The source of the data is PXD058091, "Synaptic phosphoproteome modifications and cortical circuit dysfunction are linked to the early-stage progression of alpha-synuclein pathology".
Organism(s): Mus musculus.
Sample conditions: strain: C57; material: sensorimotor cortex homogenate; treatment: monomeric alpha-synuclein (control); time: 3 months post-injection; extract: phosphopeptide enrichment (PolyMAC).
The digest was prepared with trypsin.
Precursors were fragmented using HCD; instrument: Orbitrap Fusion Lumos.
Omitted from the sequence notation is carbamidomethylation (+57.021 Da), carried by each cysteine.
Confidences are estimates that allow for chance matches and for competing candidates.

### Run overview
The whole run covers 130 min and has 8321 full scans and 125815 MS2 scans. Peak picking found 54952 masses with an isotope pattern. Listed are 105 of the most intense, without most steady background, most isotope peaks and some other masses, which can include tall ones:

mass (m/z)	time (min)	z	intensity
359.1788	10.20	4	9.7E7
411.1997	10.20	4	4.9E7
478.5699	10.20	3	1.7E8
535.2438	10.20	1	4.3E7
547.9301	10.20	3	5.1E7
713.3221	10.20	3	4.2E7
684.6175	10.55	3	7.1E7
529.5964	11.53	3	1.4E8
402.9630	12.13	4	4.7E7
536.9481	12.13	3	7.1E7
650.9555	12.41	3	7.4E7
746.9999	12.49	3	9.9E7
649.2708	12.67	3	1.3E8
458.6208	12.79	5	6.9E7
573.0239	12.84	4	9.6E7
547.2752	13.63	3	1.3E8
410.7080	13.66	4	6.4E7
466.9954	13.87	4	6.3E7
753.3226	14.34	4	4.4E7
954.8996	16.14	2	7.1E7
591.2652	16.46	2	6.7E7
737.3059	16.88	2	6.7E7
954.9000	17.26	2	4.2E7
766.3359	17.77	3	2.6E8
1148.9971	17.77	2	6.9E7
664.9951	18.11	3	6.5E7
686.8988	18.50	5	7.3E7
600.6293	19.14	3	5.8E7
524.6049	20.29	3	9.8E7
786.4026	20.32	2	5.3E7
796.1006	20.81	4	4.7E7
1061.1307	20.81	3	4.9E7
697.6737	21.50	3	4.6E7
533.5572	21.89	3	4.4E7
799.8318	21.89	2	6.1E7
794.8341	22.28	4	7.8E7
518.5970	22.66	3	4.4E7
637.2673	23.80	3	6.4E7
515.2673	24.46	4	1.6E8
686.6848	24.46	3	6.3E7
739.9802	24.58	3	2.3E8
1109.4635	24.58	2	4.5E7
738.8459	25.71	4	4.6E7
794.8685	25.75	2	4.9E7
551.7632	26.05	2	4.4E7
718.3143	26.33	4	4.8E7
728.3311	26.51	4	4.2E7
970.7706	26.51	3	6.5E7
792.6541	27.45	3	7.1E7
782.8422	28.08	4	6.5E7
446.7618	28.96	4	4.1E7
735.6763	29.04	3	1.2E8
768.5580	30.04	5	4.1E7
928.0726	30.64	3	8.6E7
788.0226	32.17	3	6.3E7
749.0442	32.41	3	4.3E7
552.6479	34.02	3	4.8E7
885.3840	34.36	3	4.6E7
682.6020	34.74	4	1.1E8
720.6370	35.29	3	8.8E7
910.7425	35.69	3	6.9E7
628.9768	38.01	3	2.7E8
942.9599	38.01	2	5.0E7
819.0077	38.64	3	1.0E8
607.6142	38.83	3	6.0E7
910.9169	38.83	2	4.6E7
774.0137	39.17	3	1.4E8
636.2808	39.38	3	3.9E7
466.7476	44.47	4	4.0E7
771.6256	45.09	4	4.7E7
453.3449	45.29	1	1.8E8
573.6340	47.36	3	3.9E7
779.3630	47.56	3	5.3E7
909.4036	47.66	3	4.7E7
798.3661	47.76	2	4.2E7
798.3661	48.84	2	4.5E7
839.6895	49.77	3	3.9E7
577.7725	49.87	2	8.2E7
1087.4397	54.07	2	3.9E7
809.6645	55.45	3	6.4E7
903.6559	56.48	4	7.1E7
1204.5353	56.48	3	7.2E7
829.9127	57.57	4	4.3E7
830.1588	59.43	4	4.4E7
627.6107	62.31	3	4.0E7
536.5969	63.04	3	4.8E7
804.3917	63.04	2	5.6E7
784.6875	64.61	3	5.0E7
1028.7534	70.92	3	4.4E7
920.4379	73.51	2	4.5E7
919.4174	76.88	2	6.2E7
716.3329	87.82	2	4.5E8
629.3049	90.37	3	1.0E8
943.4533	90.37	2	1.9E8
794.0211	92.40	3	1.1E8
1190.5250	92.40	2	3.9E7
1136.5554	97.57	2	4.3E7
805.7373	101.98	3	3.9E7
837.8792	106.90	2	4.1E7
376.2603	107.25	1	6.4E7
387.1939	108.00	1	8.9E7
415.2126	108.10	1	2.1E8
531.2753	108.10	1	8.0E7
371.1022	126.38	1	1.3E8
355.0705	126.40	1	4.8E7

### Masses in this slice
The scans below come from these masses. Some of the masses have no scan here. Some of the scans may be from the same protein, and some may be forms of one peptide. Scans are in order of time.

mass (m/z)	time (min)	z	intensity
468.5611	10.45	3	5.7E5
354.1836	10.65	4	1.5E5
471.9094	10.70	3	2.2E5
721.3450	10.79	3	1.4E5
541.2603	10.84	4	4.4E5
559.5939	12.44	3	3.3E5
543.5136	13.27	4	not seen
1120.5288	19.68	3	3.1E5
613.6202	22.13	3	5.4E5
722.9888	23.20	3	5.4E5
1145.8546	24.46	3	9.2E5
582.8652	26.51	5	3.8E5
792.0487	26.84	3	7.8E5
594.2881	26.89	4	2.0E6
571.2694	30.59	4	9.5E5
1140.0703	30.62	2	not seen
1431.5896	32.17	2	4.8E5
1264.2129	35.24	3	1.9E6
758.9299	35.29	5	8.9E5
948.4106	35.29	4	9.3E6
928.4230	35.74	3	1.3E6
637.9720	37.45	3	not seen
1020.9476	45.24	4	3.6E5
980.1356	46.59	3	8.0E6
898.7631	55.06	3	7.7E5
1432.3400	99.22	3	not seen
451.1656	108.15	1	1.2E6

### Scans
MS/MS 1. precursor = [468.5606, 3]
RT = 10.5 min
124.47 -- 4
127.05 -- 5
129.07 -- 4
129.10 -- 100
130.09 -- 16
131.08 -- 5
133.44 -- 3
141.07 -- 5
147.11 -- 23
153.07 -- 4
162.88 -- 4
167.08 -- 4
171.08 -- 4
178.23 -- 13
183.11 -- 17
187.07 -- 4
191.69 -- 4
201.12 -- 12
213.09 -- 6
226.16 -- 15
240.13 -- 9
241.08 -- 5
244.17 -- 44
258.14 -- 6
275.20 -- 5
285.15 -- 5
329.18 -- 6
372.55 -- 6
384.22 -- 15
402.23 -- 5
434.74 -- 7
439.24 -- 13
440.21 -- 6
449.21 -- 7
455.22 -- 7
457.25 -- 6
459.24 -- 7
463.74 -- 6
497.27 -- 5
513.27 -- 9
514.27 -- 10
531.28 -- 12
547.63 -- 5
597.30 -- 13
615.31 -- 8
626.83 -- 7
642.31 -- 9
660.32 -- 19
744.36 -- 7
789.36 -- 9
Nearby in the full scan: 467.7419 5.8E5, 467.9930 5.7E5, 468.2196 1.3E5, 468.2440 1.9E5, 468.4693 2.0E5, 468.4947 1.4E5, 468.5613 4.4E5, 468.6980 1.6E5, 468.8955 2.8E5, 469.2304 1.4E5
Shortlist:
1. KAEGAGTEEEGTPK, confident, 99%
Source protein: Brain acid soluble protein 1 (Basp1, Q91XV3)
Peak annotations: 147.11 = y1, 244.17 = y2, 402.23 = y4, 531.28 = y5, 660.32 = y6, 789.36 = y7, 329.18 = b3, 457.25 = b5, 514.27 = b6, 615.31 = b7, 744.36 = b8, 129.10 = y1-H2O, 130.09 = y1-NH3, 226.16 = y2-H2O, 384.22 = y4-H2O, 513.27 = y5-H2O, 642.31 = y6-H2O, 183.11 = b2-NH3, 440.21 = b5-NH3, 597.30 = b7-H2O, 129.07 = internal GA, 187.07 = internal EG

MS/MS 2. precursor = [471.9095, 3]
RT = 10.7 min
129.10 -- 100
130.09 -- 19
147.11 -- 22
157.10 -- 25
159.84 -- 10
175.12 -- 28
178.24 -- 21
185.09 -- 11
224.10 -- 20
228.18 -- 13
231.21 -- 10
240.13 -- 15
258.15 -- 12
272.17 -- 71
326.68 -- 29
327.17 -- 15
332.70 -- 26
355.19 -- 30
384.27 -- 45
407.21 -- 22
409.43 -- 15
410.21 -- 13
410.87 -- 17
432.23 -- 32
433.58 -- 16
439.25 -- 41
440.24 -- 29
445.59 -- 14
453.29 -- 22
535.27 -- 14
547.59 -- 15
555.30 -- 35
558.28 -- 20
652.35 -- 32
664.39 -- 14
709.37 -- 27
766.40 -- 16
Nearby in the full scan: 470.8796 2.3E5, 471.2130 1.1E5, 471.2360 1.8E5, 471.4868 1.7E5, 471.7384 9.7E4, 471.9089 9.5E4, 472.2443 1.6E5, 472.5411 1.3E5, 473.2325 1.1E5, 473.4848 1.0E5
Shortlist:
1. RVKS[+79.9663]PGGPGSHVR, confident, 99%
Source protein: Tripartite motif-containing protein 3 (Trim3, Q9R1R2)
Peak annotations: 175.12 = y1, 555.30 = y5, 652.35 = y6, 326.68 = y6++, 709.37 = y7, 355.19 = y7++, 766.40 = y8, 432.23 = y9++, 384.27 = b3, 453.29 = b4-H3PO4, 664.39 = b7-H3PO4, 332.70 = b7-H3PO4++, 228.18 = a2, 439.25 = prec-H3PO4+++

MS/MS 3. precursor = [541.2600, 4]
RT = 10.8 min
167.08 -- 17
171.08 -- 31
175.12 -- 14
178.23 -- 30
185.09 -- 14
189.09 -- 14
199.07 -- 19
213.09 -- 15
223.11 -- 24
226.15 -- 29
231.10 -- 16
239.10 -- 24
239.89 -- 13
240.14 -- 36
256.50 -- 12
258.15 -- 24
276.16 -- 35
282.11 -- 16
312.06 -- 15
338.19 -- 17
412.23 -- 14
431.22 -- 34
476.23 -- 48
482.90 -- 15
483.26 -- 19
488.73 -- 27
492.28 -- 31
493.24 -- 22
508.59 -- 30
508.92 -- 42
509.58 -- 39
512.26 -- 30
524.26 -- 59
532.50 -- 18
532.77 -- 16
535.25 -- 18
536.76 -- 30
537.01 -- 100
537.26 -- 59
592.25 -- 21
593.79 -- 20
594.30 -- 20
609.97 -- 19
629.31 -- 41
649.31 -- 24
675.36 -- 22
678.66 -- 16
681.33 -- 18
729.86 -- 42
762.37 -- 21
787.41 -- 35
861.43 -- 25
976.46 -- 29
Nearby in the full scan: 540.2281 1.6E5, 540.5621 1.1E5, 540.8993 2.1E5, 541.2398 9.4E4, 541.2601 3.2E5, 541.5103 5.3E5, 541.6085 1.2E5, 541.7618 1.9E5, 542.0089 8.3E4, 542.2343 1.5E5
Shortlist:
1. ESTEEKPKDAADGEAKAEEK, probable, 90%
Source protein: Brain acid soluble protein 1 (Basp1, Q91XV3)
Peak annotations: 276.16 = y2, 476.23 = y4, 675.36 = y6, 338.19 = y6++, 861.43 = y8, 431.22 = y8++, 976.46 = y9, 488.73 = y9++, 524.26 = y10++, 681.33 = y13++, 729.86 = y14++, 649.31 = y18+++, 593.79 = b11++, 258.15 = y2-H2O, 199.07 = b2-H2O, 189.09 = a2, 536.76 = prec-H2O++++, 537.01 = prec-NH3++++, 213.09 = internal TE-H2O, 226.15 = internal KP, 231.10 = internal TE, 537.26 = prec-NH3++++ iso1

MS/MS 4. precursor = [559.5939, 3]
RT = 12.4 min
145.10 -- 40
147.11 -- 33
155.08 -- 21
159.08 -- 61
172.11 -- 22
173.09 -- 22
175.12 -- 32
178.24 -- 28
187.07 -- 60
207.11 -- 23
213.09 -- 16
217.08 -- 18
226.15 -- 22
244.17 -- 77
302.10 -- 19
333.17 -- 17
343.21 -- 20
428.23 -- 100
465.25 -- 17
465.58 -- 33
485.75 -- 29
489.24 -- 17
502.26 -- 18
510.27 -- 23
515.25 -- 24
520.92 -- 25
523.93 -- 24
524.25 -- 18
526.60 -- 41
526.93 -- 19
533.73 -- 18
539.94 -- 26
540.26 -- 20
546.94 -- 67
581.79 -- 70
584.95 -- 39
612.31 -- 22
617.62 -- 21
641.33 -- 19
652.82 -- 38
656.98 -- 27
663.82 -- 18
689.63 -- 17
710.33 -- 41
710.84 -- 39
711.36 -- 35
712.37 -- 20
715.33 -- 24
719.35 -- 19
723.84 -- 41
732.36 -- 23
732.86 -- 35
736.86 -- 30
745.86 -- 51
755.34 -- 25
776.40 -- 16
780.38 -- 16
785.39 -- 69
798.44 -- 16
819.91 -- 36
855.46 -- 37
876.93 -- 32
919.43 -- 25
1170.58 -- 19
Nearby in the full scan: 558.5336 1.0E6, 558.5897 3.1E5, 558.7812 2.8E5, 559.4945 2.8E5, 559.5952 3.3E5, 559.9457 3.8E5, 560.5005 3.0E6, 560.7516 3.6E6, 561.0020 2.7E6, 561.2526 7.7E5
Shortlist:
1. DAADGEAKAEEKEADK, probable, 90%
Source protein: Brain acid soluble protein 1 (Basp1, Q91XV3)
Peak annotations: 147.11 = y1, 333.17 = y3, 719.35 = y6, 919.43 = y8, 652.82 = y12++, 710.33 = y13++, 745.86 = y14++, 187.07 = b2, 159.08 = a2

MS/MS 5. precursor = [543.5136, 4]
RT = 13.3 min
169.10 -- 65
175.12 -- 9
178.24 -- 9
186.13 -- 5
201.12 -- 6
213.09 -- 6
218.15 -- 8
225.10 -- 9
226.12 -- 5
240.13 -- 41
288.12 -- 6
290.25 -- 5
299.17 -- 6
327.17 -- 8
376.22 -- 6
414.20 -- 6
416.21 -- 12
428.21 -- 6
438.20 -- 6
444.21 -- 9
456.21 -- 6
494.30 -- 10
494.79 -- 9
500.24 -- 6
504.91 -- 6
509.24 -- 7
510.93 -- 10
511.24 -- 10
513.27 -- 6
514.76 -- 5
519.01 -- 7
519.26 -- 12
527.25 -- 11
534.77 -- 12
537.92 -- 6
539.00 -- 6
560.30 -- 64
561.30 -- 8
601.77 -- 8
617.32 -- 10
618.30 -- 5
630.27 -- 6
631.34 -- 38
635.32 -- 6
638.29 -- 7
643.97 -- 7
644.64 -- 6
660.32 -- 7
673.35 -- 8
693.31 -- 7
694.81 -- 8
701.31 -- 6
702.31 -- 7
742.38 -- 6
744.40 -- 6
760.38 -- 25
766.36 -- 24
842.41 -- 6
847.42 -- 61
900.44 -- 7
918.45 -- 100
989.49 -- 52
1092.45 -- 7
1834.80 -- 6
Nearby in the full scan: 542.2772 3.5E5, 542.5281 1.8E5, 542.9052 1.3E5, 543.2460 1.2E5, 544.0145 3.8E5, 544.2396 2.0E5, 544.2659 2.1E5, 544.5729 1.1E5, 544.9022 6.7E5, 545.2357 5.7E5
Shortlist:
1. SAEPAPSSKETPAASEAPSSAAK, probable, 90%
Source protein: Brain acid soluble protein 1 (Basp1, Q91XV3)
Peak annotations: 218.15 = y2, 376.22 = y4, 560.30 = y6, 631.34 = y7, 760.38 = y8, 847.42 = y9, 918.45 = y10, 989.49 = y11, 288.12 = b3, 456.21 = b5, 428.21 = b9++, 201.12 = y2-NH3, 742.38 = y8-H2O, 900.44 = y10-H2O, 534.77 = y12-H2O++, 438.20 = b5-H2O, 618.30 = b13-H2O++, 169.10 = internal PA, 240.13 = internal PAA, 327.17 = internal PAAS, 414.20 = internal PSSAA

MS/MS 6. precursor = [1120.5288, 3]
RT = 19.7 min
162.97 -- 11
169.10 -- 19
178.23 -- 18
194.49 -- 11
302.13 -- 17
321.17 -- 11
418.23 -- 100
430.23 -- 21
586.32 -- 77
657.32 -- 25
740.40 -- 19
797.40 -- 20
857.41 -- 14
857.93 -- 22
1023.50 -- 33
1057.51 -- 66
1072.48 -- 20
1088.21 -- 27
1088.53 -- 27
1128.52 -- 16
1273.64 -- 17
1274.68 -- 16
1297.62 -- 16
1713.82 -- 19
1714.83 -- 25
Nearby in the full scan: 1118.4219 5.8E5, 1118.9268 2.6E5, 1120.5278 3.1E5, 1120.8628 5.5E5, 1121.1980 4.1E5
Shortlist:
1. KTEAPAAAGPEAKS[+79.9663]DAAPAASDSKPSSAEPAPSSK, probable, 85%
Source protein: Brain acid soluble protein 1 (Basp1, Q91XV3)
Peak annotations: 321.17 = y3, 418.23 = y4, 586.32 = y6, 1057.51 = y11, 1713.82 = y18, 857.41 = y18++, 430.23 = b4, 740.40 = b8, 797.40 = b9, 1023.50 = b11, 169.10 = internal AP, 302.13 = internal TEA, 1714.83 = y18 iso1

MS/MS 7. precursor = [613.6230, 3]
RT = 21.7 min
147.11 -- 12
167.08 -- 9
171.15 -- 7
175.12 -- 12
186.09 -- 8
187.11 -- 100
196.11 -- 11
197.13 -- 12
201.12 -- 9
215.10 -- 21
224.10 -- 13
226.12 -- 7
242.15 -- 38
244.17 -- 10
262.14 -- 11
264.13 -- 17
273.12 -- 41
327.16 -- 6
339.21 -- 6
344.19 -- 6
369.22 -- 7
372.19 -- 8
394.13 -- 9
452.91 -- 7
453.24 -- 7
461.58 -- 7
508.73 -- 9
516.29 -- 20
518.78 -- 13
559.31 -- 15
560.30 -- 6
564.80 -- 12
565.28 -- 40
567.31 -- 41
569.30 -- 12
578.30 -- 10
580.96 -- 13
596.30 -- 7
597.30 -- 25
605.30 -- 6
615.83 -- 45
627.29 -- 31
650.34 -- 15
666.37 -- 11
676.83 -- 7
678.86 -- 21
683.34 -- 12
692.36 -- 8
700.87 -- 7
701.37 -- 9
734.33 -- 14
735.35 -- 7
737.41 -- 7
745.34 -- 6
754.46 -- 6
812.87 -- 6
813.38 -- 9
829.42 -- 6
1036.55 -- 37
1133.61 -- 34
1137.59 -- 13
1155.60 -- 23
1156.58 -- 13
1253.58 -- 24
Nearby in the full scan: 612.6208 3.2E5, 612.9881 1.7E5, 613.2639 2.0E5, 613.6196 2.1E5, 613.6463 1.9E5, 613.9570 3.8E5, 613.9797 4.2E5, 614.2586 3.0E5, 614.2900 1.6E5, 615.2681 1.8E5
Shortlist:
1. DVSGQVPSAGKSS[+79.9663]PTVDK, likely, 70%
2. DVSGQVPSAGKS[+79.9663]SPTVDK, unlikely, 15%
3. DVSGQVPS[+79.9663]AGKSSPTVDK, unlikely, 5%
The peaks do not settle the modification site.
Source protein: Chloride channel CLIC-like protein 1 (Clcc1, Q99LI2)
Peak annotations, assuming the first: 147.11 = y1, 262.14 = y2, 559.31 = y5, 1253.58 = y12, 627.29 = y12++, 676.83 = y13++, 812.87 = y16++, 215.10 = b2, 683.34 = b7, 1155.60 = y12-H3PO4, 578.30 = y12-H3PO4++, 187.11 = a2, 580.96 = prec-H3PO4+++, 273.12 = internal SGQ, 344.19 = internal SAGK, 372.19 = internal VSGQ

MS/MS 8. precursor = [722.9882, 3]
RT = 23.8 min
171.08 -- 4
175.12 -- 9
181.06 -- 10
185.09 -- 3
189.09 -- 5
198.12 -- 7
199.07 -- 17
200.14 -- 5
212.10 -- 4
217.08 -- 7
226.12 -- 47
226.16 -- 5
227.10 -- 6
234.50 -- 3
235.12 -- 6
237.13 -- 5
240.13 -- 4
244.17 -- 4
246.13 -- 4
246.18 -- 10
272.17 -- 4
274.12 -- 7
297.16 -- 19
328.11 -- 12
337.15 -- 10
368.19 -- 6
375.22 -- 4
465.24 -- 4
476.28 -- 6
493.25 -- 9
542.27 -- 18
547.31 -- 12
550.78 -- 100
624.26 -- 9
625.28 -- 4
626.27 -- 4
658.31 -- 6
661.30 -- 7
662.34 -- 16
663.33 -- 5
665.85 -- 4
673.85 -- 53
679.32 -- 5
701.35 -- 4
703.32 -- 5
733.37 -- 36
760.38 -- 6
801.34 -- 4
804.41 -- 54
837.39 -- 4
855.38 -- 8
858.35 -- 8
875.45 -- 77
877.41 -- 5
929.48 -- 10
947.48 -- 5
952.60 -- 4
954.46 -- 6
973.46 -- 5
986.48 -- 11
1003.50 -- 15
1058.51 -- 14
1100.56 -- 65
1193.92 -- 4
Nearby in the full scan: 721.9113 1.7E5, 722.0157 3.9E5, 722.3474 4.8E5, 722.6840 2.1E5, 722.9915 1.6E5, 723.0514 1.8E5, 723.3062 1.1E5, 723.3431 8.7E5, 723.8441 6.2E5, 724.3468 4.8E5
Shortlist:
1. EEGT[+79.9663]PKESEPQAAADATEVK, likely, 70%
2. EEGTPKES[+79.9663]EPQAAADATEVK, unlikely, 25%
The peaks do not settle the modification site.
Source protein: Brain acid soluble protein 1 (Basp1, Q91XV3)
Peak annotations, assuming the first: 246.18 = y2, 375.22 = y3, 547.31 = y5, 662.34 = y6, 733.37 = y7, 804.41 = y8, 875.45 = y9, 1003.50 = y10, 1100.56 = y11, 550.78 = y11++, 986.48 = y10-NH3, 493.25 = y10-H2O++, 542.27 = y11-NH3++, 189.09 = internal ES-CO, 198.12 = internal PQ-CO, 199.07 = internal ES-H2O, 217.08 = internal ES, 226.12 = internal PQ, 226.16 = internal PK, 227.10 = internal EP, 297.16 = internal PQA, 368.19 = internal PQAA

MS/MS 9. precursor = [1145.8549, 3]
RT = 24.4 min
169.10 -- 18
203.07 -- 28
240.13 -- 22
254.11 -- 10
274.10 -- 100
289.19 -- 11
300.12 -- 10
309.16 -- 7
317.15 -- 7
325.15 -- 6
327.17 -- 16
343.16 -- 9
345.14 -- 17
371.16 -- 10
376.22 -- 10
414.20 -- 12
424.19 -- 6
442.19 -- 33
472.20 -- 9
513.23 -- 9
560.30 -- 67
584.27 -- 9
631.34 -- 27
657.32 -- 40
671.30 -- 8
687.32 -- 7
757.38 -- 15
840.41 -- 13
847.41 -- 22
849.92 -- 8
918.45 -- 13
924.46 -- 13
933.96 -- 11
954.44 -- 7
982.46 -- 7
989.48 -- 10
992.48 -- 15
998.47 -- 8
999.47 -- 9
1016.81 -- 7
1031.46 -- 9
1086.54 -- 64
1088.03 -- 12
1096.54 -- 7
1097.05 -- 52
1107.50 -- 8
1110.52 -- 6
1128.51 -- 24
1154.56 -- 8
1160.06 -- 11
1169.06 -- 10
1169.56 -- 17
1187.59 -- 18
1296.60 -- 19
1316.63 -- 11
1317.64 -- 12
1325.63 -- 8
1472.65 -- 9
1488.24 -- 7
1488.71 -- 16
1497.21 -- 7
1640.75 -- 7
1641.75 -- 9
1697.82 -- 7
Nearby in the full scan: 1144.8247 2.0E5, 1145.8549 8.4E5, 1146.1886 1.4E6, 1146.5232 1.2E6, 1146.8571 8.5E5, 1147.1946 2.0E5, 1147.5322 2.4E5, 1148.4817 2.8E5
Compared with scan 5, this peptide measures about 1264.52 Da heavier. The peaks in common include scan 5's y4, y6, y7, y9, y10 and y11.
Shortlist:
1. SDAAPAASDSKPSSAEPAPSS[+79.9663]KETPAASEAPSSAAK, likely, 75%
2. SDAAPAASDSKPSSAEPAPS[+79.9663]SKETPAASEAPSSAAK, unlikely, 20%
The peaks do not settle the modification site.
Source protein: Brain acid soluble protein 1 (Basp1, Q91XV3)
Peak annotations, assuming the first: 289.19 = y3, 376.22 = y4, 560.30 = y6, 631.34 = y7, 847.41 = y9, 918.45 = y10, 989.48 = y11, 1086.54 = y12, 1187.59 = y13, 1316.63 = y14, 982.46 = y20++, 1325.63 = y27++, 203.07 = b2, 274.10 = b3, 345.14 = b4, 442.19 = b5, 513.23 = b6, 584.27 = b7, 671.30 = b8, 1472.65 = b16, 1640.75 = b18, 757.38 = y16-H3PO4++, 1169.06 = y25-H3PO4++, 1497.21 = y32-H3PO4++, 424.19 = b5-H2O, 317.15 = a4, 414.20 = a5, 169.10 = internal AP, 240.13 = internal AAP, 327.17 = internal PAAS, 343.16 = internal PSSA, 472.20 = internal PSSAE, 1169.56 = y25-H3PO4++ iso1, 1641.75 = b18 iso1

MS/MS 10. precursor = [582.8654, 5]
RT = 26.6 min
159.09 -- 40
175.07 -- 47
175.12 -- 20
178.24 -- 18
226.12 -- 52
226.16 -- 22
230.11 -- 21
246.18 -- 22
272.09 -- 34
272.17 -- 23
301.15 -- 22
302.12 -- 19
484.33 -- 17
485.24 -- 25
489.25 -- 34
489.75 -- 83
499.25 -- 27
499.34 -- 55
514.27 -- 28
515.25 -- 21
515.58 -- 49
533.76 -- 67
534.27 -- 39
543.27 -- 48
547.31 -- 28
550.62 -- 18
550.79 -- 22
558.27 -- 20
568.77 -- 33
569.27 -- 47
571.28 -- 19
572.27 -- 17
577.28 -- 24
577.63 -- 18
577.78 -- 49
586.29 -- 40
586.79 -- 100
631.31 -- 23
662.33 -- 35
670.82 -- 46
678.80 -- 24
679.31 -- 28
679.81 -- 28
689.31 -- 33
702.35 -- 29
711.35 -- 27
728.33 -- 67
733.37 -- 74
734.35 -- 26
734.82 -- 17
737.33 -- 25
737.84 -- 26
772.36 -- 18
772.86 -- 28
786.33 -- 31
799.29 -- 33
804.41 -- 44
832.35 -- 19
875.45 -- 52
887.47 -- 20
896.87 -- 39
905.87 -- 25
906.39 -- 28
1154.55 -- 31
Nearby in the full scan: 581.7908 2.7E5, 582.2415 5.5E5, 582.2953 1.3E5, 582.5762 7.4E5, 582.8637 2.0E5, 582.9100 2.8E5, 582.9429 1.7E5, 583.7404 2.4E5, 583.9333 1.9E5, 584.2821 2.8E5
Shortlist:
1. KAEGAGT[+79.9663]EEEGTPKESEPQAAADATEVK, likely, 75%
2. KAEGAGTEEEGT[+79.9663]PKESEPQAAADATEVK, unlikely, 10%
The peaks do not settle the modification site.
Source protein: Brain acid soluble protein 1 (Basp1, Q91XV3)
Peak annotations, assuming the first: 246.18 = y2, 547.31 = y5, 662.33 = y6, 733.37 = y7, 804.41 = y8, 875.45 = y9, 550.79 = y11++, 514.27 = b6, 905.87 = b17++, 832.35 = b16-H2O++, 896.87 = b17-H2O++, 728.33 = prec++++

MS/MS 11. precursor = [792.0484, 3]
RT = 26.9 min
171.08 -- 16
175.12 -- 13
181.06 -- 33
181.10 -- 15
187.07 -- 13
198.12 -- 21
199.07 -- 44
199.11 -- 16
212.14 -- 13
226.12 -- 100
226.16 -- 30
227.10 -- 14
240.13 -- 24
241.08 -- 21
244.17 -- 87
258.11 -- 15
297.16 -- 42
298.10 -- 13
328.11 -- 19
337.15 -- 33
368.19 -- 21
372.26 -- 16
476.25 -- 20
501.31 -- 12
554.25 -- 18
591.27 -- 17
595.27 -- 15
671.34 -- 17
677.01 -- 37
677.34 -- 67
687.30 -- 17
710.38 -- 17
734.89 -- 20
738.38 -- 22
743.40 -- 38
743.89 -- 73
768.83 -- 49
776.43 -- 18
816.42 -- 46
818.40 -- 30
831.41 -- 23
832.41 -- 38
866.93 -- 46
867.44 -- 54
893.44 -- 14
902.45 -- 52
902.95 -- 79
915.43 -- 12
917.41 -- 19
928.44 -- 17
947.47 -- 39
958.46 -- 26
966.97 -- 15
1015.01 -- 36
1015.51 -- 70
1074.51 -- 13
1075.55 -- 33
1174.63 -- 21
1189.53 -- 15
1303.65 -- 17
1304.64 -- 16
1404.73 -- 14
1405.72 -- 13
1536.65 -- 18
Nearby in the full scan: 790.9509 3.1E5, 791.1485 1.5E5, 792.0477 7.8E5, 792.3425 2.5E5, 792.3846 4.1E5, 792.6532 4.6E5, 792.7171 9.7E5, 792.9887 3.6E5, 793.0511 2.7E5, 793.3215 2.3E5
Shortlist:
1. ESEPQAAADATEVKESTEEKPK, confident, 99%
Source protein: Brain acid soluble protein 1 (Basp1, Q91XV3)
Peak annotations: 244.17 = y2, 372.26 = y3, 501.31 = y4, 947.47 = y8, 1075.55 = y9, 1174.63 = y10, 1303.65 = y11, 1404.73 = y12, 738.38 = y13++, 831.41 = y15++, 866.93 = y16++, 902.45 = y17++, 1015.01 = y19++, 677.01 = y19+++, 226.16 = y2-H2O, 893.44 = y17-H2O++, 199.07 = b2-H2O, 328.11 = b3-H2O, 258.11 = internal AAD, 297.16 = internal PQA, 368.19 = internal PQAA, 554.25 = internal PQAAAD, 677.34 = y19+++ iso1, 867.44 = y16++ iso1, 902.95 = y17++ iso1, 1015.51 = y19++ iso1

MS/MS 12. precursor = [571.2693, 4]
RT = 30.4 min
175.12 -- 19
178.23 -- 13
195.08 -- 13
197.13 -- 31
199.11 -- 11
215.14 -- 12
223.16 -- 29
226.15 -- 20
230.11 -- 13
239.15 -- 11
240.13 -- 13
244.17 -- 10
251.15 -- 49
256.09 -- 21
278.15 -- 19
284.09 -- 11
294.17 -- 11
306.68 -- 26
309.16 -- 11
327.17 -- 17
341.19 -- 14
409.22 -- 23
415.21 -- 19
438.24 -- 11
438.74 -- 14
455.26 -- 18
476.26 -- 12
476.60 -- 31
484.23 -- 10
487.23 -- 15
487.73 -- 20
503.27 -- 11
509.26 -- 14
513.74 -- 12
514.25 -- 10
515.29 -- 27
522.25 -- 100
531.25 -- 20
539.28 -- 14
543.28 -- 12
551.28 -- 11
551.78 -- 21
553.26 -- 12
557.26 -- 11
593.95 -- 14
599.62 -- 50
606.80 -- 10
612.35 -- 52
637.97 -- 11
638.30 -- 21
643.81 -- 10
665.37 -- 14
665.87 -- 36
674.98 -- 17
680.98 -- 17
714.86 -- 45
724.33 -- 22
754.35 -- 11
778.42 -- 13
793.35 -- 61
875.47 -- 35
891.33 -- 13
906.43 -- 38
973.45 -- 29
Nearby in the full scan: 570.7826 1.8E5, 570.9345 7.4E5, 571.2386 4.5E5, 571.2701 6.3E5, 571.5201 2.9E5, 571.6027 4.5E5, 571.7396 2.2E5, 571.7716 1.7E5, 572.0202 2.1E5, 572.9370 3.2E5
Shortlist: unassigned

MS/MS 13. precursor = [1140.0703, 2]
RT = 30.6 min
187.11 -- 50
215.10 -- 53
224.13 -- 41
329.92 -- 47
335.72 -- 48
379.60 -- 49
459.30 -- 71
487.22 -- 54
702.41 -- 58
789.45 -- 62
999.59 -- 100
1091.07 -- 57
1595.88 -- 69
Shortlist:
1. DVSGQVPSAGKSS[+79.9663]PTVDKAQLK, likely, 70%
2. DVSGQVPSAGKS[+79.9663]SPTVDKAQLK, unlikely, 10%
3. DVSGQVPS[+79.9663]AGKSSPTVDKAQLK, unlikely, 10%
The peaks do not settle the modification site.
Source protein: Chloride channel CLIC-like protein 1 (Clcc1, Q99LI2)
Peak annotations, assuming the first: 459.30 = y4, 702.41 = y6, 999.59 = y9, 215.10 = b2, 487.22 = b5, 1595.88 = y16-H3PO4, 187.11 = a2, 1091.07 = prec-H3PO4++

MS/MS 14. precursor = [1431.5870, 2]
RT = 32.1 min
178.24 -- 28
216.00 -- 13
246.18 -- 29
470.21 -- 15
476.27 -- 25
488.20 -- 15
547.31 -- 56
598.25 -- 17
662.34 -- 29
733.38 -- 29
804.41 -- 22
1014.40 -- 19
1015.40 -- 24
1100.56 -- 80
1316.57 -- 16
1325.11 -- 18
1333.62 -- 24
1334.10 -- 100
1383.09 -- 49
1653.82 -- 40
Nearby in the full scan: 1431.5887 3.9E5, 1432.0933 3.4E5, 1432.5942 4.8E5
Shortlist:
1. AEGAGTEEEGT[+79.9663]PKES[+79.9663]EPQAAADATEVK, likely, 75%
2. AEGAGT[+79.9663]EEEGTPKES[+79.9663]EPQAAADATEVK, unlikely, 10%
The peaks do not settle the modification site.
Source protein: Brain acid soluble protein 1 (Basp1, Q91XV3)
Peak annotations, assuming the first: 246.18 = y2, 476.27 = y4, 547.31 = y5, 662.34 = y6, 733.38 = y7, 804.41 = y8, 1100.56 = y11, 598.25 = b7-H2O, 1014.40 = b11-H3PO4, 1015.40 = b11-H3PO4 iso1

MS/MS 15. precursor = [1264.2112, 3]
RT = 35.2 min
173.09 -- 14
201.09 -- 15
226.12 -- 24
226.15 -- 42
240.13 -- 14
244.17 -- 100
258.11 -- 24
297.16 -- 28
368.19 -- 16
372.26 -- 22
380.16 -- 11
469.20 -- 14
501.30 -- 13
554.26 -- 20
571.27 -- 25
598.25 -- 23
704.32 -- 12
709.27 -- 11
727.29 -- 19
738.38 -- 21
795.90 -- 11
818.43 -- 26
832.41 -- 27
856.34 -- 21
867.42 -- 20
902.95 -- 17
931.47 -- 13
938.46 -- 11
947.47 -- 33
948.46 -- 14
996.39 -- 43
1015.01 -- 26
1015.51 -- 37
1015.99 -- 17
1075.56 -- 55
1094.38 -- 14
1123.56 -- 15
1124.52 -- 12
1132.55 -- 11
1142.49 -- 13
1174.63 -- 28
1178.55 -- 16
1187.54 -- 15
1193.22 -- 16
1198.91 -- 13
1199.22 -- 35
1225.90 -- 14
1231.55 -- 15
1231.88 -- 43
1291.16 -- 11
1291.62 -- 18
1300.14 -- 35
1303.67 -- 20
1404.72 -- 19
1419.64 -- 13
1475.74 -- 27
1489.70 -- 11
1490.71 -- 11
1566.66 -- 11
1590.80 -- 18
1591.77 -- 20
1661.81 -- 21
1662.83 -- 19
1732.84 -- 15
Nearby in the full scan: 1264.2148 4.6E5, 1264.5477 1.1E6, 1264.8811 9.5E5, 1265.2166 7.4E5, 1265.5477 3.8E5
Relative to scan 11, this peptide measures about 1416.49 Da heavier. Shared peaks include that scan's y4, y8, y9, y10, y11, y12, y13++ and y19++.
Shortlist:
1. AEGAGT[+79.9663]EEEGT[+79.9663]PKESEPQAAADATEVKESTEEKPK, probable, 90%
2. AEGAGT[+79.9663]EEEGTPKES[+79.9663]EPQAAADATEVKESTEEKPK, unlikely, 5%
The peaks do not settle the modification site.
Source protein: Brain acid soluble protein 1 (Basp1, Q91XV3)
Peak annotations, assuming the first: 244.17 = y2, 372.26 = y3, 501.30 = y4, 818.43 = y7, 947.47 = y8, 1075.56 = y9, 1174.63 = y10, 1303.67 = y11, 1404.72 = y12, 1475.74 = y13, 738.38 = y13++, 1590.80 = y14, 795.90 = y14++, 1661.81 = y15, 1732.84 = y16, 1015.01 = y19++, 1300.14 = y24++, 201.09 = b2, 258.11 = b3, 226.15 = y2-H2O, 1178.55 = y22-H2O++, 1291.16 = y24-H2O++, 1291.62 = y24-NH3++, 469.20 = b6-H3PO4, 598.25 = b7-H3PO4, 727.29 = b8-H3PO4, 856.34 = b9-H3PO4, 1094.38 = b11-H3PO4, 173.09 = a2, 1231.55 = prec-H3PO4+++, 226.12 = internal PQ, 297.16 = internal PQA, 368.19 = internal PQAA, 554.26 = internal PQAAAD, 571.27 = internal PKESE, 1015.51 = y19++ iso1, 1231.88 = prec-H3PO4+++ iso1

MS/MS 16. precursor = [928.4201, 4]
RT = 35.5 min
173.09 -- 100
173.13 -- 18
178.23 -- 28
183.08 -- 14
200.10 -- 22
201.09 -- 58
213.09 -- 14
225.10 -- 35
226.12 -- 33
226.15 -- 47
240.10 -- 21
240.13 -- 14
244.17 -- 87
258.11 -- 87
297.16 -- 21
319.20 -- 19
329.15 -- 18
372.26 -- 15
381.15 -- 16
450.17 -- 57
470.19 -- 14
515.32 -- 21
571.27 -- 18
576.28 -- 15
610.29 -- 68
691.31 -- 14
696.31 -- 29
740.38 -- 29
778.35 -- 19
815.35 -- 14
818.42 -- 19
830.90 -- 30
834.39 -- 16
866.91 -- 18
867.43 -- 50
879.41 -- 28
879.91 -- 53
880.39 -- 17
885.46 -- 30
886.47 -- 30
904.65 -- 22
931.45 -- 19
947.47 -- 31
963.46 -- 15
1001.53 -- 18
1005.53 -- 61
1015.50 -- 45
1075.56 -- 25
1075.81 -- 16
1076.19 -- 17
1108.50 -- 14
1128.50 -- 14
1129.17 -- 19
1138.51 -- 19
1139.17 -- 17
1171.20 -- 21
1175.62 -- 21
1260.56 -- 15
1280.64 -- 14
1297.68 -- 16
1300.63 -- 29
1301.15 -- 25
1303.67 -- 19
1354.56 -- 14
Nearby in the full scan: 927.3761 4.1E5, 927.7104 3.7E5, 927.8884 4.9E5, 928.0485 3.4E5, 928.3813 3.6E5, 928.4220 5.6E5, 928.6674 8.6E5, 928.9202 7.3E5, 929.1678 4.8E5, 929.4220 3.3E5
Relative to scan 15, this peptide measures about 79.96 Da lighter. Shared peaks include scan 15's b2, b3, y2, y3, y7, y8, y9 and y11.
Shortlist:
1. AEGAGTEEEGT[+79.9663]PKESEPQAAADATEVKESTEEKPK, possible, 50%
2. AEGAGTEEEGTPKES[+79.9663]EPQAAADATEVKESTEEKPK, unlikely, 25%
3. AEGAGT[+79.9663]EEEGTPKESEPQAAADATEVKESTEEKPK, unlikely, 5%
The peaks do not settle the modification site.
Source protein: Brain acid soluble protein 1 (Basp1, Q91XV3)
Peak annotations, assuming the first: 244.17 = y2, 372.26 = y3, 818.42 = y7, 947.47 = y8, 1075.56 = y9, 1303.67 = y11, 201.09 = b2, 258.11 = b3, 329.15 = b4, 226.15 = y2-H2O, 183.08 = b2-H2O, 240.10 = b3-H2O, 173.09 = a2, 297.16 = internal PQA, 571.27 = internal PKESE

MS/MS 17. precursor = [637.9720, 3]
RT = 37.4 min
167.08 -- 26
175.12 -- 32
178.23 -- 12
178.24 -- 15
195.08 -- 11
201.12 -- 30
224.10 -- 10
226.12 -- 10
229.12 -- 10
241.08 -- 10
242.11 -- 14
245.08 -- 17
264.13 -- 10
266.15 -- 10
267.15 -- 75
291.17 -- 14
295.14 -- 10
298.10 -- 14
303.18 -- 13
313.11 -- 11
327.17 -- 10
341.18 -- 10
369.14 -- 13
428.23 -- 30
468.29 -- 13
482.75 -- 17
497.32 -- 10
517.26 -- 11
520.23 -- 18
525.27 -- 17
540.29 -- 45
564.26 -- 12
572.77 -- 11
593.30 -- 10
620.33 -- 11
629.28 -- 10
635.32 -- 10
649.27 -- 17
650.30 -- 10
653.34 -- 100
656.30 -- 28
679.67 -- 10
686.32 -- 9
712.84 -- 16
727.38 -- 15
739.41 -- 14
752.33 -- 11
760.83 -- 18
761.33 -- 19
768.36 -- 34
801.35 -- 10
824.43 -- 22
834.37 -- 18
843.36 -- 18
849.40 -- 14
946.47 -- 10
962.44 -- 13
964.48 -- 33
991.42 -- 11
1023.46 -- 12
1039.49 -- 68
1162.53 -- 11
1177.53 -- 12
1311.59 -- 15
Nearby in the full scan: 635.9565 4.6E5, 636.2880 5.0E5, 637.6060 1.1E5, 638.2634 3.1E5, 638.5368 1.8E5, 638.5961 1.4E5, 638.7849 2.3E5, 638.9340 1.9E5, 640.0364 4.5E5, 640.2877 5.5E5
Shortlist:
1. DLSTALPSGQVCHDQQR, probable, 90%
Source protein: NCK-interacting protein with SH3 domain (Nckipsd, Q9ESJ4)
Peak annotations: 175.12 = y1, 303.18 = y2, 843.36 = y6, 564.26 = y9++, 1311.59 = y11, 656.30 = y11++, 712.84 = y12++, 229.12 = b2, 201.12 = a2

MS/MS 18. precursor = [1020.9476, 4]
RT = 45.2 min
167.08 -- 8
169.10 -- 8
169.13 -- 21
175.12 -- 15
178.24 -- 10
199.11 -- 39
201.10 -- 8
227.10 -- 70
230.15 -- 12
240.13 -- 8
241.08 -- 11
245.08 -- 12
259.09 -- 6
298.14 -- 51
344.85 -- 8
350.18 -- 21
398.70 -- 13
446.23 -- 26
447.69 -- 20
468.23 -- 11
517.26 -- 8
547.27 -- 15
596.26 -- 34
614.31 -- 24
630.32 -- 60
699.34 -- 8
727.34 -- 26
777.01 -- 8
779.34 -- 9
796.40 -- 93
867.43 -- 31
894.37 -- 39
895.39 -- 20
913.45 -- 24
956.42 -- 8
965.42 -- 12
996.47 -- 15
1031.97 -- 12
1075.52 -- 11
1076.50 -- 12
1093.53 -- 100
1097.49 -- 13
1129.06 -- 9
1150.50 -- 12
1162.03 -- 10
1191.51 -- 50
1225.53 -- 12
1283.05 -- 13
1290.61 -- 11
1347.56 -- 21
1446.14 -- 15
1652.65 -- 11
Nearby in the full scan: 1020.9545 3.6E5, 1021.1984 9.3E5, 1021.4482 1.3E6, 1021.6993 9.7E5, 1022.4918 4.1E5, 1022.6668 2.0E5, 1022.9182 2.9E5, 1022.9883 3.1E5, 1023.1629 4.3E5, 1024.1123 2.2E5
Shortlist:
1. TKTDPAPMAPPPRGEEEEEEEEDEPVPEAPS[+79.9663]PTQER, probable, 90%
Source protein: CAP-Gly domain-containing linker protein 3 (Clip3, B9EHT4)
Peak annotations: 175.12 = y1, 630.32 = y5, 894.37 = y7, 447.69 = y7++, 965.42 = y8, 1191.51 = y10, 596.26 = y10++, 230.15 = b2, 446.23 = b4, 614.31 = b6, 913.45 = b9, 1031.97 = b19++, 1225.53 = b22++, 1283.05 = b23++, 1347.56 = b24++, 699.34 = y6-H3PO4, 350.18 = y6-H3PO4++, 796.40 = y7-H3PO4, 398.70 = y7-H3PO4++, 867.43 = y8-H3PO4, 996.47 = y9-H3PO4, 1093.53 = y10-H3PO4, 547.27 = y10-H3PO4++, 169.10 = internal PA, 199.11 = internal PT, 227.10 = internal EP, 241.08 = internal EE-H2O, 245.08 = internal ED, 259.09 = internal EE, 298.14 = internal PEA, 468.23 = internal PAPMA

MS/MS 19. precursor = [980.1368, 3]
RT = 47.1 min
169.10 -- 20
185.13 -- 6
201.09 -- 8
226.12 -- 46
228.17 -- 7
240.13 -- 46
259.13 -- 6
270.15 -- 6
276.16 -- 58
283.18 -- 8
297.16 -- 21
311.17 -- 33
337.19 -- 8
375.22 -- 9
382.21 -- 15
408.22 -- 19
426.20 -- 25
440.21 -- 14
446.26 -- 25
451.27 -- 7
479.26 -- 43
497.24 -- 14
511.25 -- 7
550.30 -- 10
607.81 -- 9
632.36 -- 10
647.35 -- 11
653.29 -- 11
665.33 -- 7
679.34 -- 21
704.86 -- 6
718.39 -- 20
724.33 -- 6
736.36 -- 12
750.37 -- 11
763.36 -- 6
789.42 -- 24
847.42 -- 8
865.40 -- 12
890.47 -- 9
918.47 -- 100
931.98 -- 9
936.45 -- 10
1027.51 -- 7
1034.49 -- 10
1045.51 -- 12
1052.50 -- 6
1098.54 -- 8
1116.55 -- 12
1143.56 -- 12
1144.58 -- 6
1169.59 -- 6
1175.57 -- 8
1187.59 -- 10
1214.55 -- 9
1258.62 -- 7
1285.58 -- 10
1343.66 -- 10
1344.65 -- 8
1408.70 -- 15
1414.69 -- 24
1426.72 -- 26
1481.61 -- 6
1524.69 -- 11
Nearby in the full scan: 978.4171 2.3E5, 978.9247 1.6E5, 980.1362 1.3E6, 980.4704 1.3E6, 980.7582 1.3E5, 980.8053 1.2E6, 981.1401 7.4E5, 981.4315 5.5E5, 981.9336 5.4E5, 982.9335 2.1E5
Shortlist:
1. APAPAAPAAAEPQAEAPAAAASS[+79.9663]EQSVAVKE, possible, 50%
2. APAPAAPAAAEPQAEAPAAAAS[+79.9663]SEQSVAVKE, possible, 45%
The peaks do not settle the modification site.
Source protein: Brain acid soluble protein 1 (Basp1, Q91XV3)
Peak annotations, assuming the first: 276.16 = y2, 375.22 = y3, 446.26 = y4, 632.36 = y6, 1285.58 = y12, 1524.69 = y15, 169.10 = b2, 240.13 = b3, 337.19 = b4, 408.22 = b5, 479.26 = b6, 647.35 = b8, 718.39 = b9, 789.42 = b10, 918.47 = b11, 1343.66 = b15, 1414.69 = b16, 259.13 = y2-NH3, 1045.51 = y10-H3PO4, 1116.55 = y11-H3PO4, 1187.59 = y12-H3PO4, 1258.62 = y13-H3PO4, 665.33 = y14-H3PO4++, 1426.72 = y15-H3PO4, 451.27 = a6, 890.47 = a11, 201.09 = internal AE, 226.12 = internal PQ, 228.17 = internal VK, 297.16 = internal PQA, 311.17 = internal APAA, 382.21 = internal PAAAA, 426.20 = internal AEPQ, 440.21 = internal PAAAE, 497.24 = internal PQAEA

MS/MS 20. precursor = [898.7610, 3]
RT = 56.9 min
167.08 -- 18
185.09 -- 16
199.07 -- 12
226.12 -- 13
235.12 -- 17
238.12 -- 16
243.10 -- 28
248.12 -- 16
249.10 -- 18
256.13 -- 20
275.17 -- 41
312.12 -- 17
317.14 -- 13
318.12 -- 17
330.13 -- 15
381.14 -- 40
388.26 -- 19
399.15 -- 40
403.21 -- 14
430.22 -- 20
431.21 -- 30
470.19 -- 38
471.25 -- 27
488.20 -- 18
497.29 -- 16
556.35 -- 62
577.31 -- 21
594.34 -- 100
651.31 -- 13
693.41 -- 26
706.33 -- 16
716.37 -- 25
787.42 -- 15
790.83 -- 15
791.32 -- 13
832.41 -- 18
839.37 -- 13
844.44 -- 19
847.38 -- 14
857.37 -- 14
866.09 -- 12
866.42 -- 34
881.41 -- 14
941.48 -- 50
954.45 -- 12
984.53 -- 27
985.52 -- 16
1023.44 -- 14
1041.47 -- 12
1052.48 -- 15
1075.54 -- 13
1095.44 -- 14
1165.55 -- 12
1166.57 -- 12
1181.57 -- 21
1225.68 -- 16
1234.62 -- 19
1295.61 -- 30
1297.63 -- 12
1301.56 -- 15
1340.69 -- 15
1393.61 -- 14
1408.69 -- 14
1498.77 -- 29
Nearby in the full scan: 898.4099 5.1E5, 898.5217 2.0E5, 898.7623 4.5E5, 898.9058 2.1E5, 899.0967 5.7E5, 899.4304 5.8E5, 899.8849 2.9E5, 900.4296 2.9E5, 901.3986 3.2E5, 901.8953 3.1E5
Shortlist:
1. QHS[+79.9663]LPSSEHLGTDGALYQVPPQPR, possible, 50%
2. QHSLPS[+79.9663]SEHLGTDGALYQVPPQPR, unlikely, 25%
3. QHSLPSS[+79.9663]EHLGTDGALYQVPPQPR, unlikely, 15%
The peaks do not settle the modification site.
Source protein: NCK-interacting protein with SH3 domain (Nckipsd, Q9ESJ4)
Peak annotations, assuming the first: 497.29 = y4, 594.34 = y5, 693.41 = y6, 984.53 = y8, 1225.68 = y11, 1340.69 = y12, 1498.77 = y14, 577.31 = y5-NH3, 1234.62 = y23-H3PO4++, 248.12 = b2-H2O, 249.10 = b2-NH3, 790.83 = b15-NH3++, 847.38 = b16-NH3++, 866.09 = prec-H3PO4+++

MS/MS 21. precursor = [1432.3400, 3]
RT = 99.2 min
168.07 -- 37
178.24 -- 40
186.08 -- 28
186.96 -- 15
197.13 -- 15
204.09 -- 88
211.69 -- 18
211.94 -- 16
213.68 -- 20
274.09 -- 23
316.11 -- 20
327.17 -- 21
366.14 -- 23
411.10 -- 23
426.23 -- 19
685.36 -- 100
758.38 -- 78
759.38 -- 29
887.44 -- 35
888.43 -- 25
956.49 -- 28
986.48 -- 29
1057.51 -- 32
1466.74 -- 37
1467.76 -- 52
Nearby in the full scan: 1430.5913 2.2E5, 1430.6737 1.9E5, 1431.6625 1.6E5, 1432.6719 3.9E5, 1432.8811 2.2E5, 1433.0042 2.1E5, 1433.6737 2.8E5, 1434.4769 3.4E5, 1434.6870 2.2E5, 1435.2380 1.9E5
Shortlist: unassigned

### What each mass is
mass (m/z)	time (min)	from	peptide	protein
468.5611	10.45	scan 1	KAEGAGTEEEGTPK	Basp1
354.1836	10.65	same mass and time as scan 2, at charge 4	RVKS[+79.9663]PGGPGSHVR	Trim3
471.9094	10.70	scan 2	RVKS[+79.9663]PGGPGSHVR	Trim3
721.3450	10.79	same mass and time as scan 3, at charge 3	ESTEEKPKDAADGEAKAEEK	Basp1
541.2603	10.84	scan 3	ESTEEKPKDAADGEAKAEEK	Basp1
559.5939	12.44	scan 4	DAADGEAKAEEKEADK	Basp1
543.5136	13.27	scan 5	SAEPAPSSKETPAASEAPSSAAK	Basp1
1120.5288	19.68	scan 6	KTEAPAAAGPEAKS[+79.9663]DAAPAASDSKPSSAEPAPSSK	Basp1
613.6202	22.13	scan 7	DVSGQVPSAGKSS[+79.9663]PTVDK (site uncertain)	Clcc1
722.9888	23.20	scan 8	EEGT[+79.9663]PKESEPQAAADATEVK (site uncertain)	Basp1
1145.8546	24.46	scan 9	SDAAPAASDSKPSSAEPAPSS[+79.9663]KETPAASEAPSSAAK (site uncertain)	Basp1
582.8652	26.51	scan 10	KAEGAGT[+79.9663]EEEGTPKESEPQAAADATEVK (site uncertain)	Basp1
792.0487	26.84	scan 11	ESEPQAAADATEVKESTEEKPK	Basp1
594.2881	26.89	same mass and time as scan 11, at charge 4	ESEPQAAADATEVKESTEEKPK	Basp1
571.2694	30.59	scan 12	unknown	-
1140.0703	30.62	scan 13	DVSGQVPSAGKSS[+79.9663]PTVDKAQLK (site uncertain)	Clcc1
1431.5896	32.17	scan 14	AEGAGTEEEGT[+79.9663]PKES[+79.9663]EPQAAADATEVK (site uncertain)	Basp1
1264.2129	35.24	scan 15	AEGAGT[+79.9663]EEEGT[+79.9663]PKESEPQAAADATEVKESTEEKPK (site uncertain)	Basp1
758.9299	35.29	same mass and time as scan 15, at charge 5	AEGAGT[+79.9663]EEEGT[+79.9663]PKESEPQAAADATEVKESTEEKPK (site uncertain)	Basp1
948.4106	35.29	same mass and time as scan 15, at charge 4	AEGAGT[+79.9663]EEEGT[+79.9663]PKESEPQAAADATEVKESTEEKPK (site uncertain)	Basp1
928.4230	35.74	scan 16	AEGAGTEEEGT[+79.9663]PKESEPQAAADATEVKESTEEKPK (site uncertain)	Basp1
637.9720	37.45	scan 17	DLSTALPSGQVCHDQQR	Nckipsd
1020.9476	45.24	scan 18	TKTDPAPMAPPPRGEEEEEEEEDEPVPEAPS[+79.9663]PTQER	Clip3
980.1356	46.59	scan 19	APAPAAPAAAEPQAEAPAAAASS[+79.9663]EQSVAVKE (site uncertain)	Basp1
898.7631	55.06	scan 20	QHS[+79.9663]LPSSEHLGTDGALYQVPPQPR (site uncertain)	Nckipsd
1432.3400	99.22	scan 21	unknown	-
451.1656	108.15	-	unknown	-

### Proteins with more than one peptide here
- Scans 1, 3, 4, 5, 6, 8, 9, 10, 11, 14, 15, 16 and 19: 12 peptides of Brain acid soluble protein 1 (Basp1, Q91XV3). These scans cover residues 25-76 and 147-226 of its 226 residues.
- Scans 7 and 13: 2 peptides of Chloride channel CLIC-like protein 1 (Clcc1, Q99LI2). These scans cover residues 486-507 of its 539 residues.
- Scans 17 and 20: 2 peptides of NCK-interacting protein with SH3 domain (Nckipsd, Q9ESJ4). These scans cover residues 145-168 and 357-373 of its 714 residues.